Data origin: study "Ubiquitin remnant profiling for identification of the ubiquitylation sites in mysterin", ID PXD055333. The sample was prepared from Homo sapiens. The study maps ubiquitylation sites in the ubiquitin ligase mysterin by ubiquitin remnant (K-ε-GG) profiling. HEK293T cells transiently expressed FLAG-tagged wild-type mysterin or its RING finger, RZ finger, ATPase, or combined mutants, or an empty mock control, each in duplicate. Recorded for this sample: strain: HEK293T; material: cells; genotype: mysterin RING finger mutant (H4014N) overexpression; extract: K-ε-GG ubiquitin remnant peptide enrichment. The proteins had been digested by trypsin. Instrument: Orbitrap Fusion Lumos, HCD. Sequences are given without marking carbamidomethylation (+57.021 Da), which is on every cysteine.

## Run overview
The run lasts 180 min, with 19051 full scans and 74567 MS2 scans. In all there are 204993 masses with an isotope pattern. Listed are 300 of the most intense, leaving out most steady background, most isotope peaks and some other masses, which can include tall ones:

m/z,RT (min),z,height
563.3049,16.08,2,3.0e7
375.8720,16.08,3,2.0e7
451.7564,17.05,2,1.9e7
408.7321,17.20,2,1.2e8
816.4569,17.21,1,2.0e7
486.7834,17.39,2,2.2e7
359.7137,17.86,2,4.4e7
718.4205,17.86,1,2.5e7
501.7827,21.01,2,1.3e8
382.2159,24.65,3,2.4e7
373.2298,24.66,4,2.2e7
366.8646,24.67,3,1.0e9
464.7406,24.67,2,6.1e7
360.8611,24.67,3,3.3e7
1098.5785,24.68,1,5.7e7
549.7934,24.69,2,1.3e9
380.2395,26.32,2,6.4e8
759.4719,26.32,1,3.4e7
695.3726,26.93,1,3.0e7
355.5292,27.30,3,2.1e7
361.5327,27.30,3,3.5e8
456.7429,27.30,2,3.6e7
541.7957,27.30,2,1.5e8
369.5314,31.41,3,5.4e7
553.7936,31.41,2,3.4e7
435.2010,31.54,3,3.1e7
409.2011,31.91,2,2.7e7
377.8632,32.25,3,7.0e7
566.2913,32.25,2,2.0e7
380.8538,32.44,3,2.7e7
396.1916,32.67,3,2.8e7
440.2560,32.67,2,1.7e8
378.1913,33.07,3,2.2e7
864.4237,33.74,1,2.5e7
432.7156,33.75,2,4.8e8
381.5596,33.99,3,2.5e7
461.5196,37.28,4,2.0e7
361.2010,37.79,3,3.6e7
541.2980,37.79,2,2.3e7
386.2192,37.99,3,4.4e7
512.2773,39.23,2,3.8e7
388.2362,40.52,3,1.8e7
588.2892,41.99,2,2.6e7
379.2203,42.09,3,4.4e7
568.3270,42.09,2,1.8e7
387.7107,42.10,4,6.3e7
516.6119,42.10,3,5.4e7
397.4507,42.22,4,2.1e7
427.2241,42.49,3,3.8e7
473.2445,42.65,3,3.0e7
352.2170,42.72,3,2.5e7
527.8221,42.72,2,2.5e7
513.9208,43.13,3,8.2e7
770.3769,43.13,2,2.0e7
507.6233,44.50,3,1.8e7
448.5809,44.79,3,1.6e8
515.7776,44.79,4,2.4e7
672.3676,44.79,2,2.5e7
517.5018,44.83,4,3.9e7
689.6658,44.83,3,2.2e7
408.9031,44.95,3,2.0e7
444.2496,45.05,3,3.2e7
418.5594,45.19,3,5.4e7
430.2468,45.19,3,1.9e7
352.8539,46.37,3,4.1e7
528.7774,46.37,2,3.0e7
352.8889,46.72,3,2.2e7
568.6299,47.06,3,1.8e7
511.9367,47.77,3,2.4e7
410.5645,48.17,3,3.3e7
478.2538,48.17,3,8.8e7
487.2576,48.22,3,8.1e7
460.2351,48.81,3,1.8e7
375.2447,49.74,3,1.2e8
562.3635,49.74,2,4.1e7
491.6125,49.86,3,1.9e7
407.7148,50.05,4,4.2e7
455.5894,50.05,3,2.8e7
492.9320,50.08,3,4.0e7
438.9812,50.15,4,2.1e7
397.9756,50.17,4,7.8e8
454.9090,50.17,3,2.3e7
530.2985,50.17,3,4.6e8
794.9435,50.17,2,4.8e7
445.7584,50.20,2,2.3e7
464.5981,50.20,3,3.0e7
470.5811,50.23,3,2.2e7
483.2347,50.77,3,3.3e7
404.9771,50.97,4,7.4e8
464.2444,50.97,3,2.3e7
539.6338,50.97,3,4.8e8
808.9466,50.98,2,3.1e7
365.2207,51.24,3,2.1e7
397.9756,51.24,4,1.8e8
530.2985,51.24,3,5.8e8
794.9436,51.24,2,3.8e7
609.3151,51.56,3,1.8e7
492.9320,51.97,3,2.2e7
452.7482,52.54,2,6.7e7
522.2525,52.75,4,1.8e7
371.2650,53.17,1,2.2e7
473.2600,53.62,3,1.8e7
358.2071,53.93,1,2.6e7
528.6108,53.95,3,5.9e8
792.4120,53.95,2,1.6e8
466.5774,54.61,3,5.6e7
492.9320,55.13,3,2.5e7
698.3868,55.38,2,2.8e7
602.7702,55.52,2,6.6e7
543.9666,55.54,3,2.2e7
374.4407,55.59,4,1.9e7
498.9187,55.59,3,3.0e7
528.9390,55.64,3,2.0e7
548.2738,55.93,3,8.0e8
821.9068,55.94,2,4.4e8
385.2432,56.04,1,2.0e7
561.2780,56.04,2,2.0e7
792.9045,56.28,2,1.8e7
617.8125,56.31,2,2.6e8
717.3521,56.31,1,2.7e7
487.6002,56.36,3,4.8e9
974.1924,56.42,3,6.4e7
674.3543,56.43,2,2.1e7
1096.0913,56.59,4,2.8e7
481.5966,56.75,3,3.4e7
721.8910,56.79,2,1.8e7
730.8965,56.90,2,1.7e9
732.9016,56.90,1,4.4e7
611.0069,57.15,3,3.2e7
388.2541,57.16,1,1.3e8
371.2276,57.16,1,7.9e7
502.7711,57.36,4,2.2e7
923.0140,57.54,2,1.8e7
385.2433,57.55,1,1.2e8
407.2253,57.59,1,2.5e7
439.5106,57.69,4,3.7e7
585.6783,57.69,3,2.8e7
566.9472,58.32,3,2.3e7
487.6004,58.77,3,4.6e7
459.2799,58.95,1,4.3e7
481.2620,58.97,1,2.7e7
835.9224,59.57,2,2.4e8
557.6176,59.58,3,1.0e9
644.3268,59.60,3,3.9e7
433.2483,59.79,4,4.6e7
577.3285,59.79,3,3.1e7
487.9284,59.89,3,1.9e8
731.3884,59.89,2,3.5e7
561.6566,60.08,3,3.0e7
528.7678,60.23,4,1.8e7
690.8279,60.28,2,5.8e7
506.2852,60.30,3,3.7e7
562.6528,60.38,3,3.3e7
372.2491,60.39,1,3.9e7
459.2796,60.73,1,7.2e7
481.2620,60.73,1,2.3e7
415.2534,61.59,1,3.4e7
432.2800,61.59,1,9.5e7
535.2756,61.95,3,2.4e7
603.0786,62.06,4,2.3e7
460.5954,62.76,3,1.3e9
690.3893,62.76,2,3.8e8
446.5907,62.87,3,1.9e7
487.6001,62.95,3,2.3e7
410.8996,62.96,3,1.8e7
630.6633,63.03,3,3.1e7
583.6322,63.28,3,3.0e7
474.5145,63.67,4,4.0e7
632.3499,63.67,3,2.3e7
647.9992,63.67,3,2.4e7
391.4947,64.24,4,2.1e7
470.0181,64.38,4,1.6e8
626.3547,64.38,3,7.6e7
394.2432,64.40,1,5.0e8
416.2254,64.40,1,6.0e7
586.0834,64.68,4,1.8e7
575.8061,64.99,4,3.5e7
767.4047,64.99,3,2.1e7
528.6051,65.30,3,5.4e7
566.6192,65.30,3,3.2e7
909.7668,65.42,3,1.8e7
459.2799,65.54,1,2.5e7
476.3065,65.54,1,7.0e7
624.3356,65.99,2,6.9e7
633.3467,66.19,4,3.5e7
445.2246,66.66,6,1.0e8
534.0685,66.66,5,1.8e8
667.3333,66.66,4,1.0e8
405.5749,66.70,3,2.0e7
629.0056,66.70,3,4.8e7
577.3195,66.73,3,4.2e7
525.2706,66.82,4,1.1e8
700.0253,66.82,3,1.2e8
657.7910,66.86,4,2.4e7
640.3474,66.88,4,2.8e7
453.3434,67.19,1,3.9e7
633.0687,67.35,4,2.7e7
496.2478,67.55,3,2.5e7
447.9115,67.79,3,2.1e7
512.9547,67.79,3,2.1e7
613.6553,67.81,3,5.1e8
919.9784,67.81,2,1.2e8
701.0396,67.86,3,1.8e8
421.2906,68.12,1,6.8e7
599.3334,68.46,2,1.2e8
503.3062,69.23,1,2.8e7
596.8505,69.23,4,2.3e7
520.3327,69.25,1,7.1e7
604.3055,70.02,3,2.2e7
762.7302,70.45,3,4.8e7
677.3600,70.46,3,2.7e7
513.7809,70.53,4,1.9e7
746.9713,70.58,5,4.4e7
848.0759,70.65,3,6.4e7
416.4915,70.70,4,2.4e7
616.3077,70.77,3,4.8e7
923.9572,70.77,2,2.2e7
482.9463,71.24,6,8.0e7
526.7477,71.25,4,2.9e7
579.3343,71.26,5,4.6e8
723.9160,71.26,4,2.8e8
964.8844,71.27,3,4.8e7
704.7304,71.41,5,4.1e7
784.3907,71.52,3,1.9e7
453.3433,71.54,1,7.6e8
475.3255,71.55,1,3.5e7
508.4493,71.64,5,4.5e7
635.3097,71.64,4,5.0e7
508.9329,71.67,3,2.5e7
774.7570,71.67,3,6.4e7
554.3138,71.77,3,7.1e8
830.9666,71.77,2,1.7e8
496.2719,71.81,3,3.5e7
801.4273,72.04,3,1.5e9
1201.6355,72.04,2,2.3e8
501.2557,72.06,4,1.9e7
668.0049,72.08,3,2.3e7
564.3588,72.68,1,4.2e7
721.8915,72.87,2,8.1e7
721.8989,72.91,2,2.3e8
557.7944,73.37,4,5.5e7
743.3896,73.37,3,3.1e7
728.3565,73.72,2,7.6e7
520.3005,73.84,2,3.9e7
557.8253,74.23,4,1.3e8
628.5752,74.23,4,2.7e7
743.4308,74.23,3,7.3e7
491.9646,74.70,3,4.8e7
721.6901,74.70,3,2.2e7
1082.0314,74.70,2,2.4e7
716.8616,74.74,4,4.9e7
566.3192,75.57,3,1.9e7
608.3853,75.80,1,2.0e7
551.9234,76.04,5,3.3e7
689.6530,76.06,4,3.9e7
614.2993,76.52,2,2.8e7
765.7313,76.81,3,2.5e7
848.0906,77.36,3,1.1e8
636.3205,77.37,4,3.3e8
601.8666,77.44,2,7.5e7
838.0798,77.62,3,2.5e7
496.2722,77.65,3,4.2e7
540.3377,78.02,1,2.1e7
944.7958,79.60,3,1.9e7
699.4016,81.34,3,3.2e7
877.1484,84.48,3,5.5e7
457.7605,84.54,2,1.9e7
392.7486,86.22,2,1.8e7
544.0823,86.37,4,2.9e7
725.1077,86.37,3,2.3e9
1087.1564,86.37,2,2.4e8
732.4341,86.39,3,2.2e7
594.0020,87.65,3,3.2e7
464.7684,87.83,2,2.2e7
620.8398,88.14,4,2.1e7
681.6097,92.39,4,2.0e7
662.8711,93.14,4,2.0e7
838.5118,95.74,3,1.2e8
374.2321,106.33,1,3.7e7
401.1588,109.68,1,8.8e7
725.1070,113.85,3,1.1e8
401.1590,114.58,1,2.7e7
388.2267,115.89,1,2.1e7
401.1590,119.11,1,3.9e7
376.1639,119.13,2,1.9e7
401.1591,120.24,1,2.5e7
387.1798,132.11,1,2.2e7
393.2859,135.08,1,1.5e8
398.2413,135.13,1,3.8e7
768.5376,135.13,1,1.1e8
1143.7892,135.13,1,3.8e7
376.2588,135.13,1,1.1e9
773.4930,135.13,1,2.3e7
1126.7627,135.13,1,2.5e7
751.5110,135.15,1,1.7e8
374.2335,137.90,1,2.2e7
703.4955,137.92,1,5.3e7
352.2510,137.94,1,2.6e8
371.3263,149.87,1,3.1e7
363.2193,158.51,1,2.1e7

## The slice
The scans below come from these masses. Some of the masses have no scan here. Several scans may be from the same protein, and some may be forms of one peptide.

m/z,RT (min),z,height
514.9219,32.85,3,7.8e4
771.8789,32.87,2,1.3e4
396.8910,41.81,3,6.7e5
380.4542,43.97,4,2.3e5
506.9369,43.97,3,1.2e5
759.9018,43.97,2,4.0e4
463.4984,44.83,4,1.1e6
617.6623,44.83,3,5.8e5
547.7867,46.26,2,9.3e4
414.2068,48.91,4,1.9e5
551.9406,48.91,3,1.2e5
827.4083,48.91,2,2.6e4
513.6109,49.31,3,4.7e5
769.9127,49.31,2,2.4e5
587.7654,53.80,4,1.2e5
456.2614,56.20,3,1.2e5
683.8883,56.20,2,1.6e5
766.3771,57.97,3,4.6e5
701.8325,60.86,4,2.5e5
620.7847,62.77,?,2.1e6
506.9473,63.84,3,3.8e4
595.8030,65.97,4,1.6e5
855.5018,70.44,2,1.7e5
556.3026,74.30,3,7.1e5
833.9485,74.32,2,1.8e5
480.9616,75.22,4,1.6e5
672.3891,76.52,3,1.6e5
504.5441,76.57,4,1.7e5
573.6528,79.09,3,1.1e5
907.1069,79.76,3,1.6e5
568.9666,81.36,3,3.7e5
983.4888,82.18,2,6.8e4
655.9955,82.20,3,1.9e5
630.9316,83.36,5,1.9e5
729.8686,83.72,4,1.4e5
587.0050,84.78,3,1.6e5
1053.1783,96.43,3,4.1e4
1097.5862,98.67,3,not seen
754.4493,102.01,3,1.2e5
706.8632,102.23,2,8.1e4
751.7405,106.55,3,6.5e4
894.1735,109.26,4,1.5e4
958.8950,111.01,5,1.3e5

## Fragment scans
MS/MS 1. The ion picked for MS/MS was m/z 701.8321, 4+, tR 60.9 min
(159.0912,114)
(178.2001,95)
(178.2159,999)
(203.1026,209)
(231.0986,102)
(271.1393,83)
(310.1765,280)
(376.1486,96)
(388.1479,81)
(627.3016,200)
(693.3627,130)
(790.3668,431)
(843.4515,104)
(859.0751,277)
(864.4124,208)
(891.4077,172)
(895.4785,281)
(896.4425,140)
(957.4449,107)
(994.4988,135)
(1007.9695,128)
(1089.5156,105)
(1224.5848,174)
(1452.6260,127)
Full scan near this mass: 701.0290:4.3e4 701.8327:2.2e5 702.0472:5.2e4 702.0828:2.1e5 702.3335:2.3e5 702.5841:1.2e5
Leading candidate: TEGEHSK[GG]EVIKPYDWTYTTDYK
ID confidence: 75%
Lower-ranked matches: TEGEHSKEVIK[GG]PYDWTYTTDYK [15%]
Annotation (best match):
790.3668  y6
310.1765  y2
203.1026  a2
864.4124  b14 2+
627.3016  y5
1224.5848  b10
891.4077  y7
1007.9695  b16 2+
1452.6260  y11
159.0912  Imm-W
957.4449  b15 2+
1089.5156  b17 2+
231.0986  b2
376.1486  internal PYD

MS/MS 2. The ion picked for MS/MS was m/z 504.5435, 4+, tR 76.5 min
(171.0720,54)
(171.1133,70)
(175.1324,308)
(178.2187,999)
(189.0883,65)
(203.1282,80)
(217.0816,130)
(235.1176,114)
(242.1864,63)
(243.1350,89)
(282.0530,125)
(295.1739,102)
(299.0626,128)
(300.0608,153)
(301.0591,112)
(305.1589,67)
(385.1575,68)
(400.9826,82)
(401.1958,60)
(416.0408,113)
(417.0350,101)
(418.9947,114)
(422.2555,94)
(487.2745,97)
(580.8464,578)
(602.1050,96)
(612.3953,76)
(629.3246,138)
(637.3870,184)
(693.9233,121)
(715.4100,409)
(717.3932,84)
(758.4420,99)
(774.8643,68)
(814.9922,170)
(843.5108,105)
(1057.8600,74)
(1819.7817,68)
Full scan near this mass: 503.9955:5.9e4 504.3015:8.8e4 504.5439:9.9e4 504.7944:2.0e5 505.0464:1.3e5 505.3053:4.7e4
Leading candidate: AVSELELLGFIKPTK[GG]QK
ID confidence: 90%
Lower-ranked matches: AVSELELLGFIKPTKQK[GG] [5%]
Annotation (best match):
580.8464  y9 2+
715.4100  y5
637.3870  y10 2+
814.9922  y13 2+
629.3246  b6
693.9233  y11 2+
843.5108  y6
758.4420  y12 2+
422.2555  y6 2+
171.1133  b2

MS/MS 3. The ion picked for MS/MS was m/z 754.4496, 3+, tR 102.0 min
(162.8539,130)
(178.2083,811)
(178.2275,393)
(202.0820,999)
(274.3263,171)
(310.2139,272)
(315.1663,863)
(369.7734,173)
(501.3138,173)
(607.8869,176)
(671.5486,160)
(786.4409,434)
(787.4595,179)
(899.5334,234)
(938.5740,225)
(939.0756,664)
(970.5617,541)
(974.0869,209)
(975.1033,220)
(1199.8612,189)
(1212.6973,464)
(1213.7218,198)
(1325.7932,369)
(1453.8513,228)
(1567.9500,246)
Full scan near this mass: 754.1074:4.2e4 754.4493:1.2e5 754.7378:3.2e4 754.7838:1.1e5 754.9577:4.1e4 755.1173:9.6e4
Leading candidate: SNLAPVILQLK[GG]ALGIDNVLR
ID confidence: 99%
Annotation:
202.0820  b2
315.1663  b3
970.5617  y9
1212.6973  y10
786.4409  y7
1325.7932  y11
310.2139  internal PVI
899.5334  y8
1453.8513  y12
938.5740  y16 2+
974.0869  y17 2+
501.3138  y4

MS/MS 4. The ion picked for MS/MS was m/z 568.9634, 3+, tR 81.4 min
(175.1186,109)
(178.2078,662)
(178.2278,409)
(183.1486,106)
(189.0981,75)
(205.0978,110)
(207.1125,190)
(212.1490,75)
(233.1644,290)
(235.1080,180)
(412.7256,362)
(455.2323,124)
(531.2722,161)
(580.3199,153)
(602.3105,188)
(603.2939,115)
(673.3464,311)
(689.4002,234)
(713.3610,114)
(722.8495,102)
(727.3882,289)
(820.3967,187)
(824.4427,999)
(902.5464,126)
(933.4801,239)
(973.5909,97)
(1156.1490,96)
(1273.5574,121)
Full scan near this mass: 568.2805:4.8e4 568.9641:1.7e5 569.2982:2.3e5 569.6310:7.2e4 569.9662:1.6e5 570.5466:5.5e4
Leading candidate: FIDTGFSLPFYK[GG]R
ID confidence: 90%
Annotation:
824.4427  y5
412.7256  y5 2+
233.1644  a2
727.3882  y4
580.3199  y3
175.1186  y1

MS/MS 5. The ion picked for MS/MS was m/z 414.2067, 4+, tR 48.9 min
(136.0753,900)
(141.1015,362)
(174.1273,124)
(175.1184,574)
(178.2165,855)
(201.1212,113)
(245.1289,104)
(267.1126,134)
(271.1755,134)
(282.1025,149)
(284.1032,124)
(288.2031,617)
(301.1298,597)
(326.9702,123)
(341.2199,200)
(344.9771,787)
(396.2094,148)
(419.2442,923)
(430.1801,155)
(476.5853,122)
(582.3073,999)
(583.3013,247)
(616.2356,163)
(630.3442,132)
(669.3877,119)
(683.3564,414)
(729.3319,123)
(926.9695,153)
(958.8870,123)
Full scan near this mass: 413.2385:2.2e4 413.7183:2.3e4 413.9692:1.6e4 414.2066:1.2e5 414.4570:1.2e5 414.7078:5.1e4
Leading candidate: LYHEADK[GG]TYMLR
ID confidence: 99%
Annotation:
582.3073  y4
419.2442  y3
136.0753  Imm-Y
288.2031  y2
301.1298  internal YH
175.1184  y1
683.3564  y5
271.1755  y2-NH3

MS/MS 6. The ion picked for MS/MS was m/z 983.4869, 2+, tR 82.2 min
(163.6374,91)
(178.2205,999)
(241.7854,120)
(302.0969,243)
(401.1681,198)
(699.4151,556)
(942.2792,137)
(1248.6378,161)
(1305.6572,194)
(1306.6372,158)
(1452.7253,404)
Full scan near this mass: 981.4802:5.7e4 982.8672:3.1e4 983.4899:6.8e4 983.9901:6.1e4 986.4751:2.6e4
Leading candidate: GDEVIFGEFSWPK[GG]NVK
ID confidence: 85%
Annotation:
699.4151  y5
1452.7253  y11
302.0969  b3
401.1681  b4
1305.6572  y10
1248.6378  y9

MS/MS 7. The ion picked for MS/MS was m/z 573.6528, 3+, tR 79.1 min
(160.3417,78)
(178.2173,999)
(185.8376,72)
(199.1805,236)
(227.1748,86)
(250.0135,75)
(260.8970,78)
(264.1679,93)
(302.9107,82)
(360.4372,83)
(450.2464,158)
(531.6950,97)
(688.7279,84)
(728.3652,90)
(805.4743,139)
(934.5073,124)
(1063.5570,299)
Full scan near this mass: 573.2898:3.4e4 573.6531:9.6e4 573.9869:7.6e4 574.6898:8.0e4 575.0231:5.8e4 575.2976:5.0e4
Leading candidate: LLSAGTIEEK[GG]IFQR
ID confidence: 90%
Annotation:
1063.5570  y7
199.1805  a2
450.2464  y3
805.4743  y5
934.5073  y6
227.1748  b2

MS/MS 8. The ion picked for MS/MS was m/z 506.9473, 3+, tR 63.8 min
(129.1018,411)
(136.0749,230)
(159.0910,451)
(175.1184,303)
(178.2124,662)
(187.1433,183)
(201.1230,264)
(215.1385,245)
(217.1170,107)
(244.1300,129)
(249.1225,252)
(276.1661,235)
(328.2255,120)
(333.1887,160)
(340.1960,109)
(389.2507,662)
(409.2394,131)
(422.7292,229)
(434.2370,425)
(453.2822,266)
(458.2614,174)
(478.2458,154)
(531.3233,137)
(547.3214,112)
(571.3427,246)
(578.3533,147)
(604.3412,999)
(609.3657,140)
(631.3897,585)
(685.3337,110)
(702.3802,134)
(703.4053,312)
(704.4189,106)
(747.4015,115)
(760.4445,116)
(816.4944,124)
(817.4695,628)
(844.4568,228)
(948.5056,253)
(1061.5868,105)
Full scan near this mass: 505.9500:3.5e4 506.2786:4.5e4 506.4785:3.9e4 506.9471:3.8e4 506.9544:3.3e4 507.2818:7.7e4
Leading candidate: EFSPK[GG]LVGLTGTR
ID confidence: 99%
Annotation:
604.3412  y6
434.2370  y4
703.4053  y7
175.1184  y1
453.2822  internal PK[GG]L
249.1225  a2
276.1661  y2
333.1887  y3
478.2458  b8-NH3 2+
578.3533  y10 2+
816.4944  y8
547.3214  y5
685.3337  b5-H2O

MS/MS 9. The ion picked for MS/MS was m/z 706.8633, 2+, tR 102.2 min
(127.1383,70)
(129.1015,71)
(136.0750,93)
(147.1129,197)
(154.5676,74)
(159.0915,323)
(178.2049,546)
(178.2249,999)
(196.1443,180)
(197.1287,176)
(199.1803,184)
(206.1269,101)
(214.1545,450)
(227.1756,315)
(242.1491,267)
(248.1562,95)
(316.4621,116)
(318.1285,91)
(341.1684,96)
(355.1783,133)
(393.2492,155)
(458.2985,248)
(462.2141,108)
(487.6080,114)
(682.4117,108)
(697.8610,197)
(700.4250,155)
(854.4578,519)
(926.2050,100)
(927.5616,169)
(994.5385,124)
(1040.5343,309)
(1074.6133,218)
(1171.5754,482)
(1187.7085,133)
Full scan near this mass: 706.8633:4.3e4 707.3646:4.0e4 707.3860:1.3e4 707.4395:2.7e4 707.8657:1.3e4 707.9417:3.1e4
Leading candidate: QIMWFWQFVK
ID confidence: 99%
Annotation:
854.4578  y6
1171.5754  y8
214.1545  a2
159.0915  Imm-W
1040.5343  y7
242.1491  b2
147.1129  y1
697.8610  precursor-H2O 2+
393.2492  y3
355.1783  b3-H2O
462.2141  internal FWQ
129.1015  y1-H2O
Likely interfering peptide: ILIFNIEIPITK [z=2] - b2 227.1756, y4 458.2985, y6 700.4250, y9 1074.6133, y10 1187.7085

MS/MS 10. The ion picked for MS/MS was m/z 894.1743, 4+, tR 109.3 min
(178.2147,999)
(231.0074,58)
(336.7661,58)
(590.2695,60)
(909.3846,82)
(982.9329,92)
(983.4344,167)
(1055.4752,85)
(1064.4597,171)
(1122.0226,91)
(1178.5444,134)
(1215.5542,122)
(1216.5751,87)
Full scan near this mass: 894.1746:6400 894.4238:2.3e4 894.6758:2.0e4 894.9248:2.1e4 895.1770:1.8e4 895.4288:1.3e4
Leading candidate: TDKDYLGQWLLIYFGFTHCPDVCPEELEK
ID confidence: 60%
Annotation:
1064.4597  y17 2+
983.4344  y16 2+ 13C
1215.5542  y10
982.9329  y16 2+
1055.4752  y17-H2O 2+
909.3846  y15 2+

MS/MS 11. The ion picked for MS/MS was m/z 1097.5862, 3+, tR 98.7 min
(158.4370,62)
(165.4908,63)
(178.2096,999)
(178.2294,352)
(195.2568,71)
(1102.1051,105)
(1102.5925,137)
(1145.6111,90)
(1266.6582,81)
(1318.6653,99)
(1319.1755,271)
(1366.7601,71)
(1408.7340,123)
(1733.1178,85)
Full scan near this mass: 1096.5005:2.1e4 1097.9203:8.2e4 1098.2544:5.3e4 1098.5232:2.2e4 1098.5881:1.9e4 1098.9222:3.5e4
Leading candidate: LSLDLLSQMSPGDLAK[GG]VGVSEAGLQHEILR
ID confidence: 60%
Annotation:
1319.1755  y24 2+ 13C
1408.7340  y13
1102.1051  y20 2+
1318.6653  y24 2+
1145.6111  y21 2+
1266.6582  y23-NH3 2+

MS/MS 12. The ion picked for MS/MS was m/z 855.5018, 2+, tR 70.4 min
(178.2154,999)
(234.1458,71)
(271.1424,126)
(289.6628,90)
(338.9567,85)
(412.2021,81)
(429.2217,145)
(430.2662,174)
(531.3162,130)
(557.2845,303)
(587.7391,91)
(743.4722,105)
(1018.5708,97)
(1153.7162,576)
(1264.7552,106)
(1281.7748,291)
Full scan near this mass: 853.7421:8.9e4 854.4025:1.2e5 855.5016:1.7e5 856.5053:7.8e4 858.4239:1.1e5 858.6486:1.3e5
Leading candidate: WK[GG]QPLTVIVTPVSK
ID confidence: 90%
Annotation:
1153.7162  y11
557.2845  b3
1281.7748  y12
430.2662  y4
429.2217  b2
531.3162  y5
1264.7552  y12-NH3
743.4722  y7
412.2021  b2-NH3
234.1458  y2

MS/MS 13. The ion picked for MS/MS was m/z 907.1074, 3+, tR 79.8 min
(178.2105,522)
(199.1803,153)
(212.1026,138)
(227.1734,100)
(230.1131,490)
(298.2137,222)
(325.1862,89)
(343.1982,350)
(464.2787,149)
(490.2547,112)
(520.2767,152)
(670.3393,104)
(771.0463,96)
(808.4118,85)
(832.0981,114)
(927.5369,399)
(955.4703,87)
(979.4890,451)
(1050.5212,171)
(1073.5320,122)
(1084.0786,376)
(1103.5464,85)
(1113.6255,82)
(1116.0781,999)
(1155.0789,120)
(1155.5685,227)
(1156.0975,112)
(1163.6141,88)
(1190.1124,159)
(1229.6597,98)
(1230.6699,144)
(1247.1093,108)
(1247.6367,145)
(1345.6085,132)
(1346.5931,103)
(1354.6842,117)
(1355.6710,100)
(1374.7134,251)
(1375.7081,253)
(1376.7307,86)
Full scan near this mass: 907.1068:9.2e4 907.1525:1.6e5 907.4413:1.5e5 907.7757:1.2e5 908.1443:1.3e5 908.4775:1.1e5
Leading candidate: NEALK[GG]SEEGCIPNIAPDICIAYK
ID confidence: 60%
Annotation:
979.4890  y8
1375.7081  y12 13C
1374.7134  y12
1050.5212  y9
1345.6085  b11
490.2547  y8 2+
670.3393  b5
1163.6141  y10

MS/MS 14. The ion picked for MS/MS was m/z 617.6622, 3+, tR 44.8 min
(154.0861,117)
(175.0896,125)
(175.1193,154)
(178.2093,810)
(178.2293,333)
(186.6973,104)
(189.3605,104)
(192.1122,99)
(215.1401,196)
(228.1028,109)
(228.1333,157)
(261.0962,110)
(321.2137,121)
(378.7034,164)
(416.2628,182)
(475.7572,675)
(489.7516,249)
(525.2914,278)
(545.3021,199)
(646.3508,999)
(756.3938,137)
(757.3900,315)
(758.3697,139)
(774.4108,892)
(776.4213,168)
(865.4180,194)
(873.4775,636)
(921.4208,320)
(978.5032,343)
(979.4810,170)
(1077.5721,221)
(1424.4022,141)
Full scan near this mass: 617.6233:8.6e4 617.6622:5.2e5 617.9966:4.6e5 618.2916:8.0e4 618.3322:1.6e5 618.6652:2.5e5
Leading candidate: LEGHK[GG]EGIVQTEQIR
ID confidence: 99%
Annotation:
646.3508  y5
774.4108  y6
873.4775  y7
978.5032  b8
757.3900  y6-NH3
489.7516  b8 2+
1077.5721  b9
545.3021  y4
215.1401  a2
865.4180  b7
416.2628  y3
776.4213  y12 2+
378.7034  y6-H2O 2+
228.1333  internal VQ
175.1193  y1
756.3938  y6-H2O

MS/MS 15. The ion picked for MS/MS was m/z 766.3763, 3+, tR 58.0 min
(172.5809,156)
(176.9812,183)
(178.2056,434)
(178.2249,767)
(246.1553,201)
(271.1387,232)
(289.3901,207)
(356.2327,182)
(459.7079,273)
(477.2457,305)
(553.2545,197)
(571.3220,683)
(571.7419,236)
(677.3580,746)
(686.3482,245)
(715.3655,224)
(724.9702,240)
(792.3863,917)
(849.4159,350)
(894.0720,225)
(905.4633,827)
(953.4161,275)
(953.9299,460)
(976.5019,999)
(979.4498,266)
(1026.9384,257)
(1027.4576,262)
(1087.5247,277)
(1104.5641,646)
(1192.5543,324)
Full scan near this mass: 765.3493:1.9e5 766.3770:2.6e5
Leading candidate: LK[GG]NSENQTYQALDSLNTSR isolated at M+1
ID confidence: 90%
Annotation:
976.5019  y9
792.3863  y7
905.4633  y8
677.3580  y6
1104.5641  y10
1192.5543  b9
477.2457  y4
1087.5247  y10-NH3
686.3482  b5
356.2327  b2

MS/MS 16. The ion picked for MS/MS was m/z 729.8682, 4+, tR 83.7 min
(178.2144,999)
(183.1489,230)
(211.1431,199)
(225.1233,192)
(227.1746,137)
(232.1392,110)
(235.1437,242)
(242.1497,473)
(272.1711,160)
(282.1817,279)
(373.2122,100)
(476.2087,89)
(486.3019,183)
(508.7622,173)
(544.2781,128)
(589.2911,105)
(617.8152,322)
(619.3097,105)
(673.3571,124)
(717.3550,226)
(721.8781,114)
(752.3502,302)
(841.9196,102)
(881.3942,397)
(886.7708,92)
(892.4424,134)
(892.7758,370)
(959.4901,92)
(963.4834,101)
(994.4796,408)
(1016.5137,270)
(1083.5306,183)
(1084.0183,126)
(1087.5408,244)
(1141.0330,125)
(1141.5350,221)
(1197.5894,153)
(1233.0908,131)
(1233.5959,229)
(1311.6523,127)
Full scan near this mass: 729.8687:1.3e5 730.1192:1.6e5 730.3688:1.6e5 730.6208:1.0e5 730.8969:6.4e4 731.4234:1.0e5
Leading candidate: IQPLAIDGGSKDEIDQK[GG]LEGFMNQR
ID confidence: 75%
Lower-ranked matches: IQPLAIDGGSK[GG]DEIDQKLEGFMNQR [15%]
Annotation (best match):
242.1497  b2
994.4796  y8
881.3942  y7
892.7758  y23 3+ 13C
752.3502  y6
282.1817  internal PLA
1233.5959  y21 2+ 13C
1141.5350  y19 2+ 13C
225.1233  b2-NH3
1083.5306  y18 2+
892.4424  y23 3+
1233.0908  y21 2+
1141.0330  y19 2+

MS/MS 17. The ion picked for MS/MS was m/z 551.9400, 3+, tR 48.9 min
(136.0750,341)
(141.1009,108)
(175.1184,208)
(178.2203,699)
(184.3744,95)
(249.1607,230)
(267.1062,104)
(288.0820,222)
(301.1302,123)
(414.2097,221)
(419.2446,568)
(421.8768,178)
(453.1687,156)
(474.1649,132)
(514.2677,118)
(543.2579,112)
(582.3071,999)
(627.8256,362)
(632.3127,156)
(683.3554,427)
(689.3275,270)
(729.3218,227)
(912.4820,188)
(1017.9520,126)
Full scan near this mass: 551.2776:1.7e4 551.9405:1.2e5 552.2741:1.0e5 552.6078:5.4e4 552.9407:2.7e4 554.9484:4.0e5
The same neutral mass as scan 5, at another charge and at about the same time. Recurring here: scan 5's y1, y3, y4 and y5.
Leading candidate: LYHEADK[GG]TYMLR
ID confidence: 99%
Annotation:
582.3071  y4
419.2446  y3
683.3554  y5
136.0750  Imm-Y
689.3275  y10 2+
249.1607  a2
729.3218  b6
414.2097  b3
175.1184  y1
301.1302  internal YH
543.2579  b4

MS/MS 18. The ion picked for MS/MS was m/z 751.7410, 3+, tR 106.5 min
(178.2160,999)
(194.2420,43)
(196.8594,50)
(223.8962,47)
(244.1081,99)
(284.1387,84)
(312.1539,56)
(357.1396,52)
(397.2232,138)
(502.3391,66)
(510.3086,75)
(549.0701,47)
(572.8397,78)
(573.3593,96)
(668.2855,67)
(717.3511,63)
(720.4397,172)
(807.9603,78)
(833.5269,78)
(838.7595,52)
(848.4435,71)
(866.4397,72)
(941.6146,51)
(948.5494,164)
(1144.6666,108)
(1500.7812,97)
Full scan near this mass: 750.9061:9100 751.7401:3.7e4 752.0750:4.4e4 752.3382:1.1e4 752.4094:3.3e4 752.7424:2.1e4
Leading candidate: GWPWLLPDGSPVDIFAK[GG]IK
ID confidence: 85%
Annotation:
720.4397  y5
948.5494  y7
397.2232  internal PWL
1144.6666  y9
244.1081  b2
1500.7812  y13
572.8397  y9 2+
833.5269  y6
510.3086  internal PWLL
502.3391  y3
312.1539  internal PVD
357.1396  internal PDGS

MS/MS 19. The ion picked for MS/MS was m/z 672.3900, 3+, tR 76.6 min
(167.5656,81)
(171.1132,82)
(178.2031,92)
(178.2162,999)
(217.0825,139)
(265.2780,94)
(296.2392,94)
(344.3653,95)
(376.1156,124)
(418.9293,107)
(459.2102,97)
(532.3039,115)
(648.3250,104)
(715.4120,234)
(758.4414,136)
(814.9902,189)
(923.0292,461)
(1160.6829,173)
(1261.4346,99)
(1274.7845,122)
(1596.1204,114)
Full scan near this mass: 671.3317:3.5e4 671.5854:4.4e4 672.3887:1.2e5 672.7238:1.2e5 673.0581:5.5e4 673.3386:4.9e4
Same neutral mass as scan 2, in a different charge state and at about the same time. Shared peaks include scan 2's b2, y5 and y13 2+.
Leading candidate: AVSELELLGFIKPTK[GG]QK
ID confidence: 80%
Lower-ranked matches: AVSELELLGFIKPTKQK[GG] [10%]
Annotation (best match):
923.0292  y15 2+
715.4120  y5
814.9902  y13 2+
1160.6829  y9
459.2102  internal SELE
171.1132  b2

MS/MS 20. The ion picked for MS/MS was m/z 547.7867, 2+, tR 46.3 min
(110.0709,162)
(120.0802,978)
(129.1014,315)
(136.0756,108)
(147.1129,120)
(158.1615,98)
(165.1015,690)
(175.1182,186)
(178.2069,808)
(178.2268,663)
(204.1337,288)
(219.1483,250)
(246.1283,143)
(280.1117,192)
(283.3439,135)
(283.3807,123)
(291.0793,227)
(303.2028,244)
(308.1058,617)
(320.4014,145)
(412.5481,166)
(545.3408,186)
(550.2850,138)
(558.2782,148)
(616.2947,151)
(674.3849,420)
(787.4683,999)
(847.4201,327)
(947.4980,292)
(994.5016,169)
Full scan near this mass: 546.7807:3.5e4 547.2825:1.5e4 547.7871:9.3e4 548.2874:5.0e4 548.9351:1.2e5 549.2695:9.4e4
Leading candidate: FCIEK[GG]VGK
ID confidence: 99%
Annotation:
787.4683  y6
120.0802  Imm-F
308.1058  b2
674.3849  y5
129.1014  y1-H2O
947.4980  y7
204.1337  y2
303.2028  y3
280.1117  a2
545.3408  y4
147.1129  y1

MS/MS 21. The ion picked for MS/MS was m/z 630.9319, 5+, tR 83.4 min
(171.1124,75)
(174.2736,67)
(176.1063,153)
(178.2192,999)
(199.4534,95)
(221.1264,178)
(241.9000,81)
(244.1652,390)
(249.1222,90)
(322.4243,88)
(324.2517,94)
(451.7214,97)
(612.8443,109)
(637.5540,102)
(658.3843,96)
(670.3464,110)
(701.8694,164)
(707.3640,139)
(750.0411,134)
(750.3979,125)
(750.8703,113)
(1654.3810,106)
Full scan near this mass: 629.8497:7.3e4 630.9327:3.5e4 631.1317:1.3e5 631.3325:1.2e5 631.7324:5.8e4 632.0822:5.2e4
Leading candidate: unidentified

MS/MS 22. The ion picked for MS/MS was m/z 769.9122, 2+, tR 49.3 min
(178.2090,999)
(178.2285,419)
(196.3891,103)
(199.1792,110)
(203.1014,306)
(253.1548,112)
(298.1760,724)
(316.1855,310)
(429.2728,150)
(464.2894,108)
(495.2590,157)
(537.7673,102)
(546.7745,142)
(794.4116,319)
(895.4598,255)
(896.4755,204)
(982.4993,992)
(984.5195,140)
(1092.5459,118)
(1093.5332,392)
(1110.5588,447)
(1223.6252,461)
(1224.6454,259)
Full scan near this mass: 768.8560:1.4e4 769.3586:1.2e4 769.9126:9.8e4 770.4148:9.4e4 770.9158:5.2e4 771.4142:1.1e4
Leading candidate: TTILQSTGK[GG]NFSK
ID confidence: 98%
Annotation:
982.4993  y8
298.1760  b3-H2O
1223.6252  y10
1110.5588  y9
1093.5332  y9-NH3
794.4116  y6
316.1855  b3
203.1014  b2
895.4598  y7
495.2590  y4
429.2728  b4
546.7745  y9-H2O 2+
1092.5459  y9-H2O

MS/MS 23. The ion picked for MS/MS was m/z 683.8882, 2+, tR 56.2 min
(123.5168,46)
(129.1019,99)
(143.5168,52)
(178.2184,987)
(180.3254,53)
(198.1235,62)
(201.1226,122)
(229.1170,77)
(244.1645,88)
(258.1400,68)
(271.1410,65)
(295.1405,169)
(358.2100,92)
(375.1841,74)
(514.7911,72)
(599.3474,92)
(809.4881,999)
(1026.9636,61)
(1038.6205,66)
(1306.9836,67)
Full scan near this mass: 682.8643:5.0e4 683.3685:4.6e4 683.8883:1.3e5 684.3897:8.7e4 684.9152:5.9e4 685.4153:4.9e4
Leading candidate: DLSK[GG]PIGALNPK
ID confidence: 90%
Annotation:
809.4881  y8
201.1226  a2
129.1019  y1-H2O
358.2100  y3
599.3474  y6
244.1645  y2
229.1170  b2

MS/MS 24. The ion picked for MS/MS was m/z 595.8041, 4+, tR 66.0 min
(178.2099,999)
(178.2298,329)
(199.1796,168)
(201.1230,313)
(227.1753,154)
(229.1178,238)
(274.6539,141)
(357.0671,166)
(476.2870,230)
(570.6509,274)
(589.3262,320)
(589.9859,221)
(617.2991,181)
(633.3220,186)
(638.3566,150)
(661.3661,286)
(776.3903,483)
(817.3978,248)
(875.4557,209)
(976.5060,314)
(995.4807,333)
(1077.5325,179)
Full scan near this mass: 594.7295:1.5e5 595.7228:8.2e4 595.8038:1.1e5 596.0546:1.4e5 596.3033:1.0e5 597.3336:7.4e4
Leading candidate: KNWFGPSPYVEVTVDGQSK[GG]K
ID confidence: 90%
Annotation:
776.3903  y6
976.5060  y8
661.3661  y5
817.3978  b7
476.2870  y3
875.4557  y7
633.3220  b5
1077.5325  b9

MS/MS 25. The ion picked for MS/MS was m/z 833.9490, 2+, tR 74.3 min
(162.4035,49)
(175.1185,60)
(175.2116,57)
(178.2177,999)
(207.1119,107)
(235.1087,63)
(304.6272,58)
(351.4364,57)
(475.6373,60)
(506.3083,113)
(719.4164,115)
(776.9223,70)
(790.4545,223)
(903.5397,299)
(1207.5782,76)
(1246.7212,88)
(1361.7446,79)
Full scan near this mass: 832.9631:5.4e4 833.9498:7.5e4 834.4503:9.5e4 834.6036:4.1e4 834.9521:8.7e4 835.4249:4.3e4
Leading candidate: AYADTK[GG]LANVLFAR
ID confidence: 99%
Annotation:
903.5397  y8
790.4545  y7
719.4164  y6
506.3083  y4
207.1119  a2
1246.7212  y10
1361.7446  y11
235.1087  b2
175.1185  y1

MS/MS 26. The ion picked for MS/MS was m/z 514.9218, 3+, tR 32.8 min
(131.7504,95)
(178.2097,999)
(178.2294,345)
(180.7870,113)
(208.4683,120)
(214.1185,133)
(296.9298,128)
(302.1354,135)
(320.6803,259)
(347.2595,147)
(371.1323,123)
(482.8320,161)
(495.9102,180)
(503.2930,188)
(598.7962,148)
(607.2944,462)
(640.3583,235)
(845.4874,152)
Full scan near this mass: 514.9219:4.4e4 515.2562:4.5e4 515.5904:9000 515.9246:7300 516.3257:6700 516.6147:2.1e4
Leading candidate: SK[GG]EEESVHVTQR
ID confidence: 90%
Annotation:
607.2944  y10 2+
320.6803  y5 2+
640.3583  y5
503.2930  y4

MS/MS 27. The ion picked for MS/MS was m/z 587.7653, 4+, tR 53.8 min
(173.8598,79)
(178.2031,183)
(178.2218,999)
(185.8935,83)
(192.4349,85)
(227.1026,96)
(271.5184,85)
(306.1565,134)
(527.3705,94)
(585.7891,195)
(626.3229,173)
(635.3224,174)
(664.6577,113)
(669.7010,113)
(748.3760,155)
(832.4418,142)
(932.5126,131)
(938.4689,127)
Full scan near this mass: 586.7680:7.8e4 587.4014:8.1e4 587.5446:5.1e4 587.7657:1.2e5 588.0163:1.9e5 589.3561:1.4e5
Leading candidate: SSFQCENPEVGLGEK[GG]EHMR
ID confidence: 60%
Annotation:
585.7891  y9 2+
635.3224  y10 2+
626.3229  y10-H2O 2+
748.3760  y12 2+
306.1565  y2

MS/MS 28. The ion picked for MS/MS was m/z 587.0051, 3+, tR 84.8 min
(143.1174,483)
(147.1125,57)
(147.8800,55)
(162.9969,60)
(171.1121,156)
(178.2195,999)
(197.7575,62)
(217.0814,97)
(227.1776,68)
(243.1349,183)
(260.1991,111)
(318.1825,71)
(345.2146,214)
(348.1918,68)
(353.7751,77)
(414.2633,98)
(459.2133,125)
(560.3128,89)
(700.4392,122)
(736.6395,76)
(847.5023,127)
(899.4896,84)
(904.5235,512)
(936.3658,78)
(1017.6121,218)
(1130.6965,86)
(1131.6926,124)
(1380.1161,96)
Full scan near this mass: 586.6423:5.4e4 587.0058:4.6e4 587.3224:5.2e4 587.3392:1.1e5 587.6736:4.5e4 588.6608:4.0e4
Leading candidate: AVSELELLGFIK[GG]PTK
ID confidence: 99%
Annotation:
904.5235  y7
143.1174  a2
1017.6121  y8
345.2146  y3
243.1349  internal EL
171.1121  b2
847.5023  y6
700.4392  y5
217.0814  internal SE
1130.6965  y9
318.1825  internal LGF
227.1776  internal LL
147.1125  y1

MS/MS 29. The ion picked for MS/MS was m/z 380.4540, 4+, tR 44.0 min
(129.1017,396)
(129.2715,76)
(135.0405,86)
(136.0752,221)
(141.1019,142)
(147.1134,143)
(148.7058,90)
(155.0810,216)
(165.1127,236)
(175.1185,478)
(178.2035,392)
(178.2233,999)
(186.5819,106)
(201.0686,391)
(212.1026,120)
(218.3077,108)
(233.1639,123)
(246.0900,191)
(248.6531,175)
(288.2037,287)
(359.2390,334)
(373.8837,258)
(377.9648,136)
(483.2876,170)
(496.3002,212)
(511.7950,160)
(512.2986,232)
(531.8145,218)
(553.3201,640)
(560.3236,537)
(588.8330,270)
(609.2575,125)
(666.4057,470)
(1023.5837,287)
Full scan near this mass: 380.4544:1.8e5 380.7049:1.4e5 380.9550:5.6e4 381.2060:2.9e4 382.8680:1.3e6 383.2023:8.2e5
Leading candidate: MNPGPGGK[GG]LGHALR
ID confidence: 99%
Annotation:
553.3201  y5
560.3236  y10 2+
175.1185  y1
666.4057  y6
359.2390  y3
288.2037  y2
588.8330  y11 2+
373.8837  y10 3+
155.0810  internal PG
496.3002  y4
246.0900  b2
248.6531  y4 2+
483.2876  y8 2+
511.7950  y9 2+
212.1026  internal NP

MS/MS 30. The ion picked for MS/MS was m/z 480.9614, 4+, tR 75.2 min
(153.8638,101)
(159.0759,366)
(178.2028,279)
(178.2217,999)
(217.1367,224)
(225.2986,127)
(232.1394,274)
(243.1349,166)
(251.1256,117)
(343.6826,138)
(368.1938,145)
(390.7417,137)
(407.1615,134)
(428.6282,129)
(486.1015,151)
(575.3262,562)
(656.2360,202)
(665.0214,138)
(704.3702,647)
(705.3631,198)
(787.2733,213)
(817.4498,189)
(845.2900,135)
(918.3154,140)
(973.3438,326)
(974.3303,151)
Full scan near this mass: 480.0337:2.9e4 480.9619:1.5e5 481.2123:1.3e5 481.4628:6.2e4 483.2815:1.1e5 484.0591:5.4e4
Leading candidate: DAMHEMEEMIETK[GG]GR
ID confidence: 90%
Annotation:
704.3702  y5
575.3262  y4
159.0759  a2
973.3438  b8
232.1394  y2
817.4498  y6
343.6826  y5-H2O 2+

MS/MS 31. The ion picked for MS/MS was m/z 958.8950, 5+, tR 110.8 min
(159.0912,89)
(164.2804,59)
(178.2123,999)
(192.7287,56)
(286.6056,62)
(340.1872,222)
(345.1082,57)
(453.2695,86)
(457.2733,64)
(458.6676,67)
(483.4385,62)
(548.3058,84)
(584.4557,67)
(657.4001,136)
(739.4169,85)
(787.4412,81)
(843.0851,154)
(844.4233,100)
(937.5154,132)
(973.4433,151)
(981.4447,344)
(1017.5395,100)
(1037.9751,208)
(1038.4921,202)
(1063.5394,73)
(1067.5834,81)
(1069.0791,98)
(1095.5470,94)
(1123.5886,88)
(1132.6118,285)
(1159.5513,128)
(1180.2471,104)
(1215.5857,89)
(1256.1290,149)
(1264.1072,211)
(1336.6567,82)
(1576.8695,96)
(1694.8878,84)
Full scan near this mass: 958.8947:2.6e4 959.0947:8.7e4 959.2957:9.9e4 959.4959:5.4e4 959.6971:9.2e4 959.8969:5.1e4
Leading candidate: not identified

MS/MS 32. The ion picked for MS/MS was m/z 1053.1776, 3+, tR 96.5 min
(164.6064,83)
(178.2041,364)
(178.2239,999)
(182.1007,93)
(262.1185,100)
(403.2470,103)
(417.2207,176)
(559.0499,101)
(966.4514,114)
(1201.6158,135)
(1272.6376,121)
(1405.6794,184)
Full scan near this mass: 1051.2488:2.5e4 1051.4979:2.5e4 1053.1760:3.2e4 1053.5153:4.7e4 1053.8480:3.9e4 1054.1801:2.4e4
Leading candidate: FNSPSSPDFVFMLSSK[GG]AGGCGLNLIGANR
ID confidence: 60%
Annotation:
417.2207  y4
1201.6158  y12
1272.6376  y13
262.1185  b2

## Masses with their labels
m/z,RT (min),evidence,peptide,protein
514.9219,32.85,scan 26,SK[GG]EEESVHVTQR,ORC3
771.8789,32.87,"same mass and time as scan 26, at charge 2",SK[GG]EEESVHVTQR,ORC3
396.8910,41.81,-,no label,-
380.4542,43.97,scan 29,MNPGPGGK[GG]LGHALR,SLC19A1
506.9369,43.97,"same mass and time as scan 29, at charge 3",MNPGPGGK[GG]LGHALR,SLC19A1
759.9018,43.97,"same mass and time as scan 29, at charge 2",MNPGPGGK[GG]LGHALR,SLC19A1
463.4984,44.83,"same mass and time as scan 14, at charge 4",LEGHK[GG]EGIVQTEQIR,CDC73
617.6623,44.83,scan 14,LEGHK[GG]EGIVQTEQIR,CDC73
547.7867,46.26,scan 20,FCIEK[GG]VGK,ITCH (or a close relative)
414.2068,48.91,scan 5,LYHEADK[GG]TYMLR,TIPRL
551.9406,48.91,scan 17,LYHEADK[GG]TYMLR,TIPRL
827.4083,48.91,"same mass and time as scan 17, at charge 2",LYHEADK[GG]TYMLR,TIPRL
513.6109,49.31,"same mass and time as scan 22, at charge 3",TTILQSTGK[GG]NFSK,CDC73
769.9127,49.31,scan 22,TTILQSTGK[GG]NFSK,CDC73
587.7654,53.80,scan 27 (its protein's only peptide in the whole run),SSFQCENPEVGLGEK[GG]EHMR (uncertain),"ZBTB5, if the peptide is right (rests on one peptide)"
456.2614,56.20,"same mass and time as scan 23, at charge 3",DLSK[GG]PIGALNPK,LRBA (or a close relative)
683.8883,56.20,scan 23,DLSK[GG]PIGALNPK,LRBA (or a close relative)
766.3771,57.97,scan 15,LK[GG]NSENQTYQALDSLNTSR isolated at M+1,RAD54L
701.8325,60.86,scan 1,TEGEHSK[GG]EVIKPYDWTYTTDYK (site uncertain),TIPRL
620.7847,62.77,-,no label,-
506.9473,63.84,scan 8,EFSPK[GG]LVGLTGTR,SCO1
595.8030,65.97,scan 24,KNWFGPSPYVEVTVDGQSK[GG]K,ITCH
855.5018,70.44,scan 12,WK[GG]QPLTVIVTPVSK,ITCH
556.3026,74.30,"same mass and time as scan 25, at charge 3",AYADTK[GG]LANVLFAR,DHRS13
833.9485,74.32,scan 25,AYADTK[GG]LANVLFAR,DHRS13
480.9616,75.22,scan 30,DAMHEMEEMIETK[GG]GR,NOP14
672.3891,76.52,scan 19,AVSELELLGFIKPTK[GG]QK (site uncertain),ORC3
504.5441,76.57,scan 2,AVSELELLGFIKPTK[GG]QK (site uncertain),ORC3
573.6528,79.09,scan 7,LLSAGTIEEK[GG]IFQR,RAD54L
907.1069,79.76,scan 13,NEALK[GG]SEEGCIPNIAPDICIAYK (uncertain),"ORC3, if the peptide is right"
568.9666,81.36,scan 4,FIDTGFSLPFYK[GG]R,ITCH (or a close relative)
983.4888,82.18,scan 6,GDEVIFGEFSWPK[GG]NVK,CDC73
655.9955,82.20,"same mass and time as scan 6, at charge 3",GDEVIFGEFSWPK[GG]NVK,CDC73
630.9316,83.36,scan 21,no label,-
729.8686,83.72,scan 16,IQPLAIDGGSKDEIDQK[GG]LEGFMNQR (site uncertain),RAD54L
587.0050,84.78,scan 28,AVSELELLGFIK[GG]PTK,ORC3
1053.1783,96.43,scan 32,FNSPSSPDFVFMLSSK[GG]AGGCGLNLIGANR (uncertain),"RAD54L, if the peptide is right"
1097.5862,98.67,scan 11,LSLDLLSQMSPGDLAK[GG]VGVSEAGLQHEILR (uncertain),"LRSAM1, if the peptide is right"
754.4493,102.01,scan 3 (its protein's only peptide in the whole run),SNLAPVILQLK[GG]ALGIDNVLR,DHX35 (rests on one peptide)
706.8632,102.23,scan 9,QIMWFWQFVK,ITCH
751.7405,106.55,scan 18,GWPWLLPDGSPVDIFAK[GG]IK,CDC73
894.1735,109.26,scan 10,TDKDYLGQWLLIYFGFTHCPDVCPEELEK (uncertain),"SCO1, if the peptide is right"
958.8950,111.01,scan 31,no label,-

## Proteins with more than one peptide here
- Scans 1, 5 and 17: 2 peptides of TIP41-like protein (TIPRL, O75663). These scans cover residues 96-117 and 201-212 of its 272 residues.
- Scans 2, 19, 26 and 28: 3 peptides of Origin recognition complex subunit 3 (ORC3, Q9UBD5). These scans cover residues 164-175 and 683-699 of its 711 residues. Scan 13 may belong here too.
- Scans 4, 9, 12, 20 and 24: 5 peptides of E3 ubiquitin-protein ligase Itchy homolog (ITCH, Q96J02). These scans cover residues 34-53, 65-78, 654-666, 808-817 and 854-861 of its 903 residues. 2 of the peptides could also come from a close relative.
- Scans 6, 14, 18 and 22: 4 peptides of Parafibromin (CDC73, Q6P1J9). These scans cover residues 22-37, 157-171, 235-247 and 456-474 of its 531 residues.
- Scans 7, 15 and 16: 3 peptides of DNA repair and recombination protein RAD54-like (RAD54L, Q92698). These scans cover residues 238-262, 301-319 and 621-634 of its 747 residues. Scan 32 may belong here too.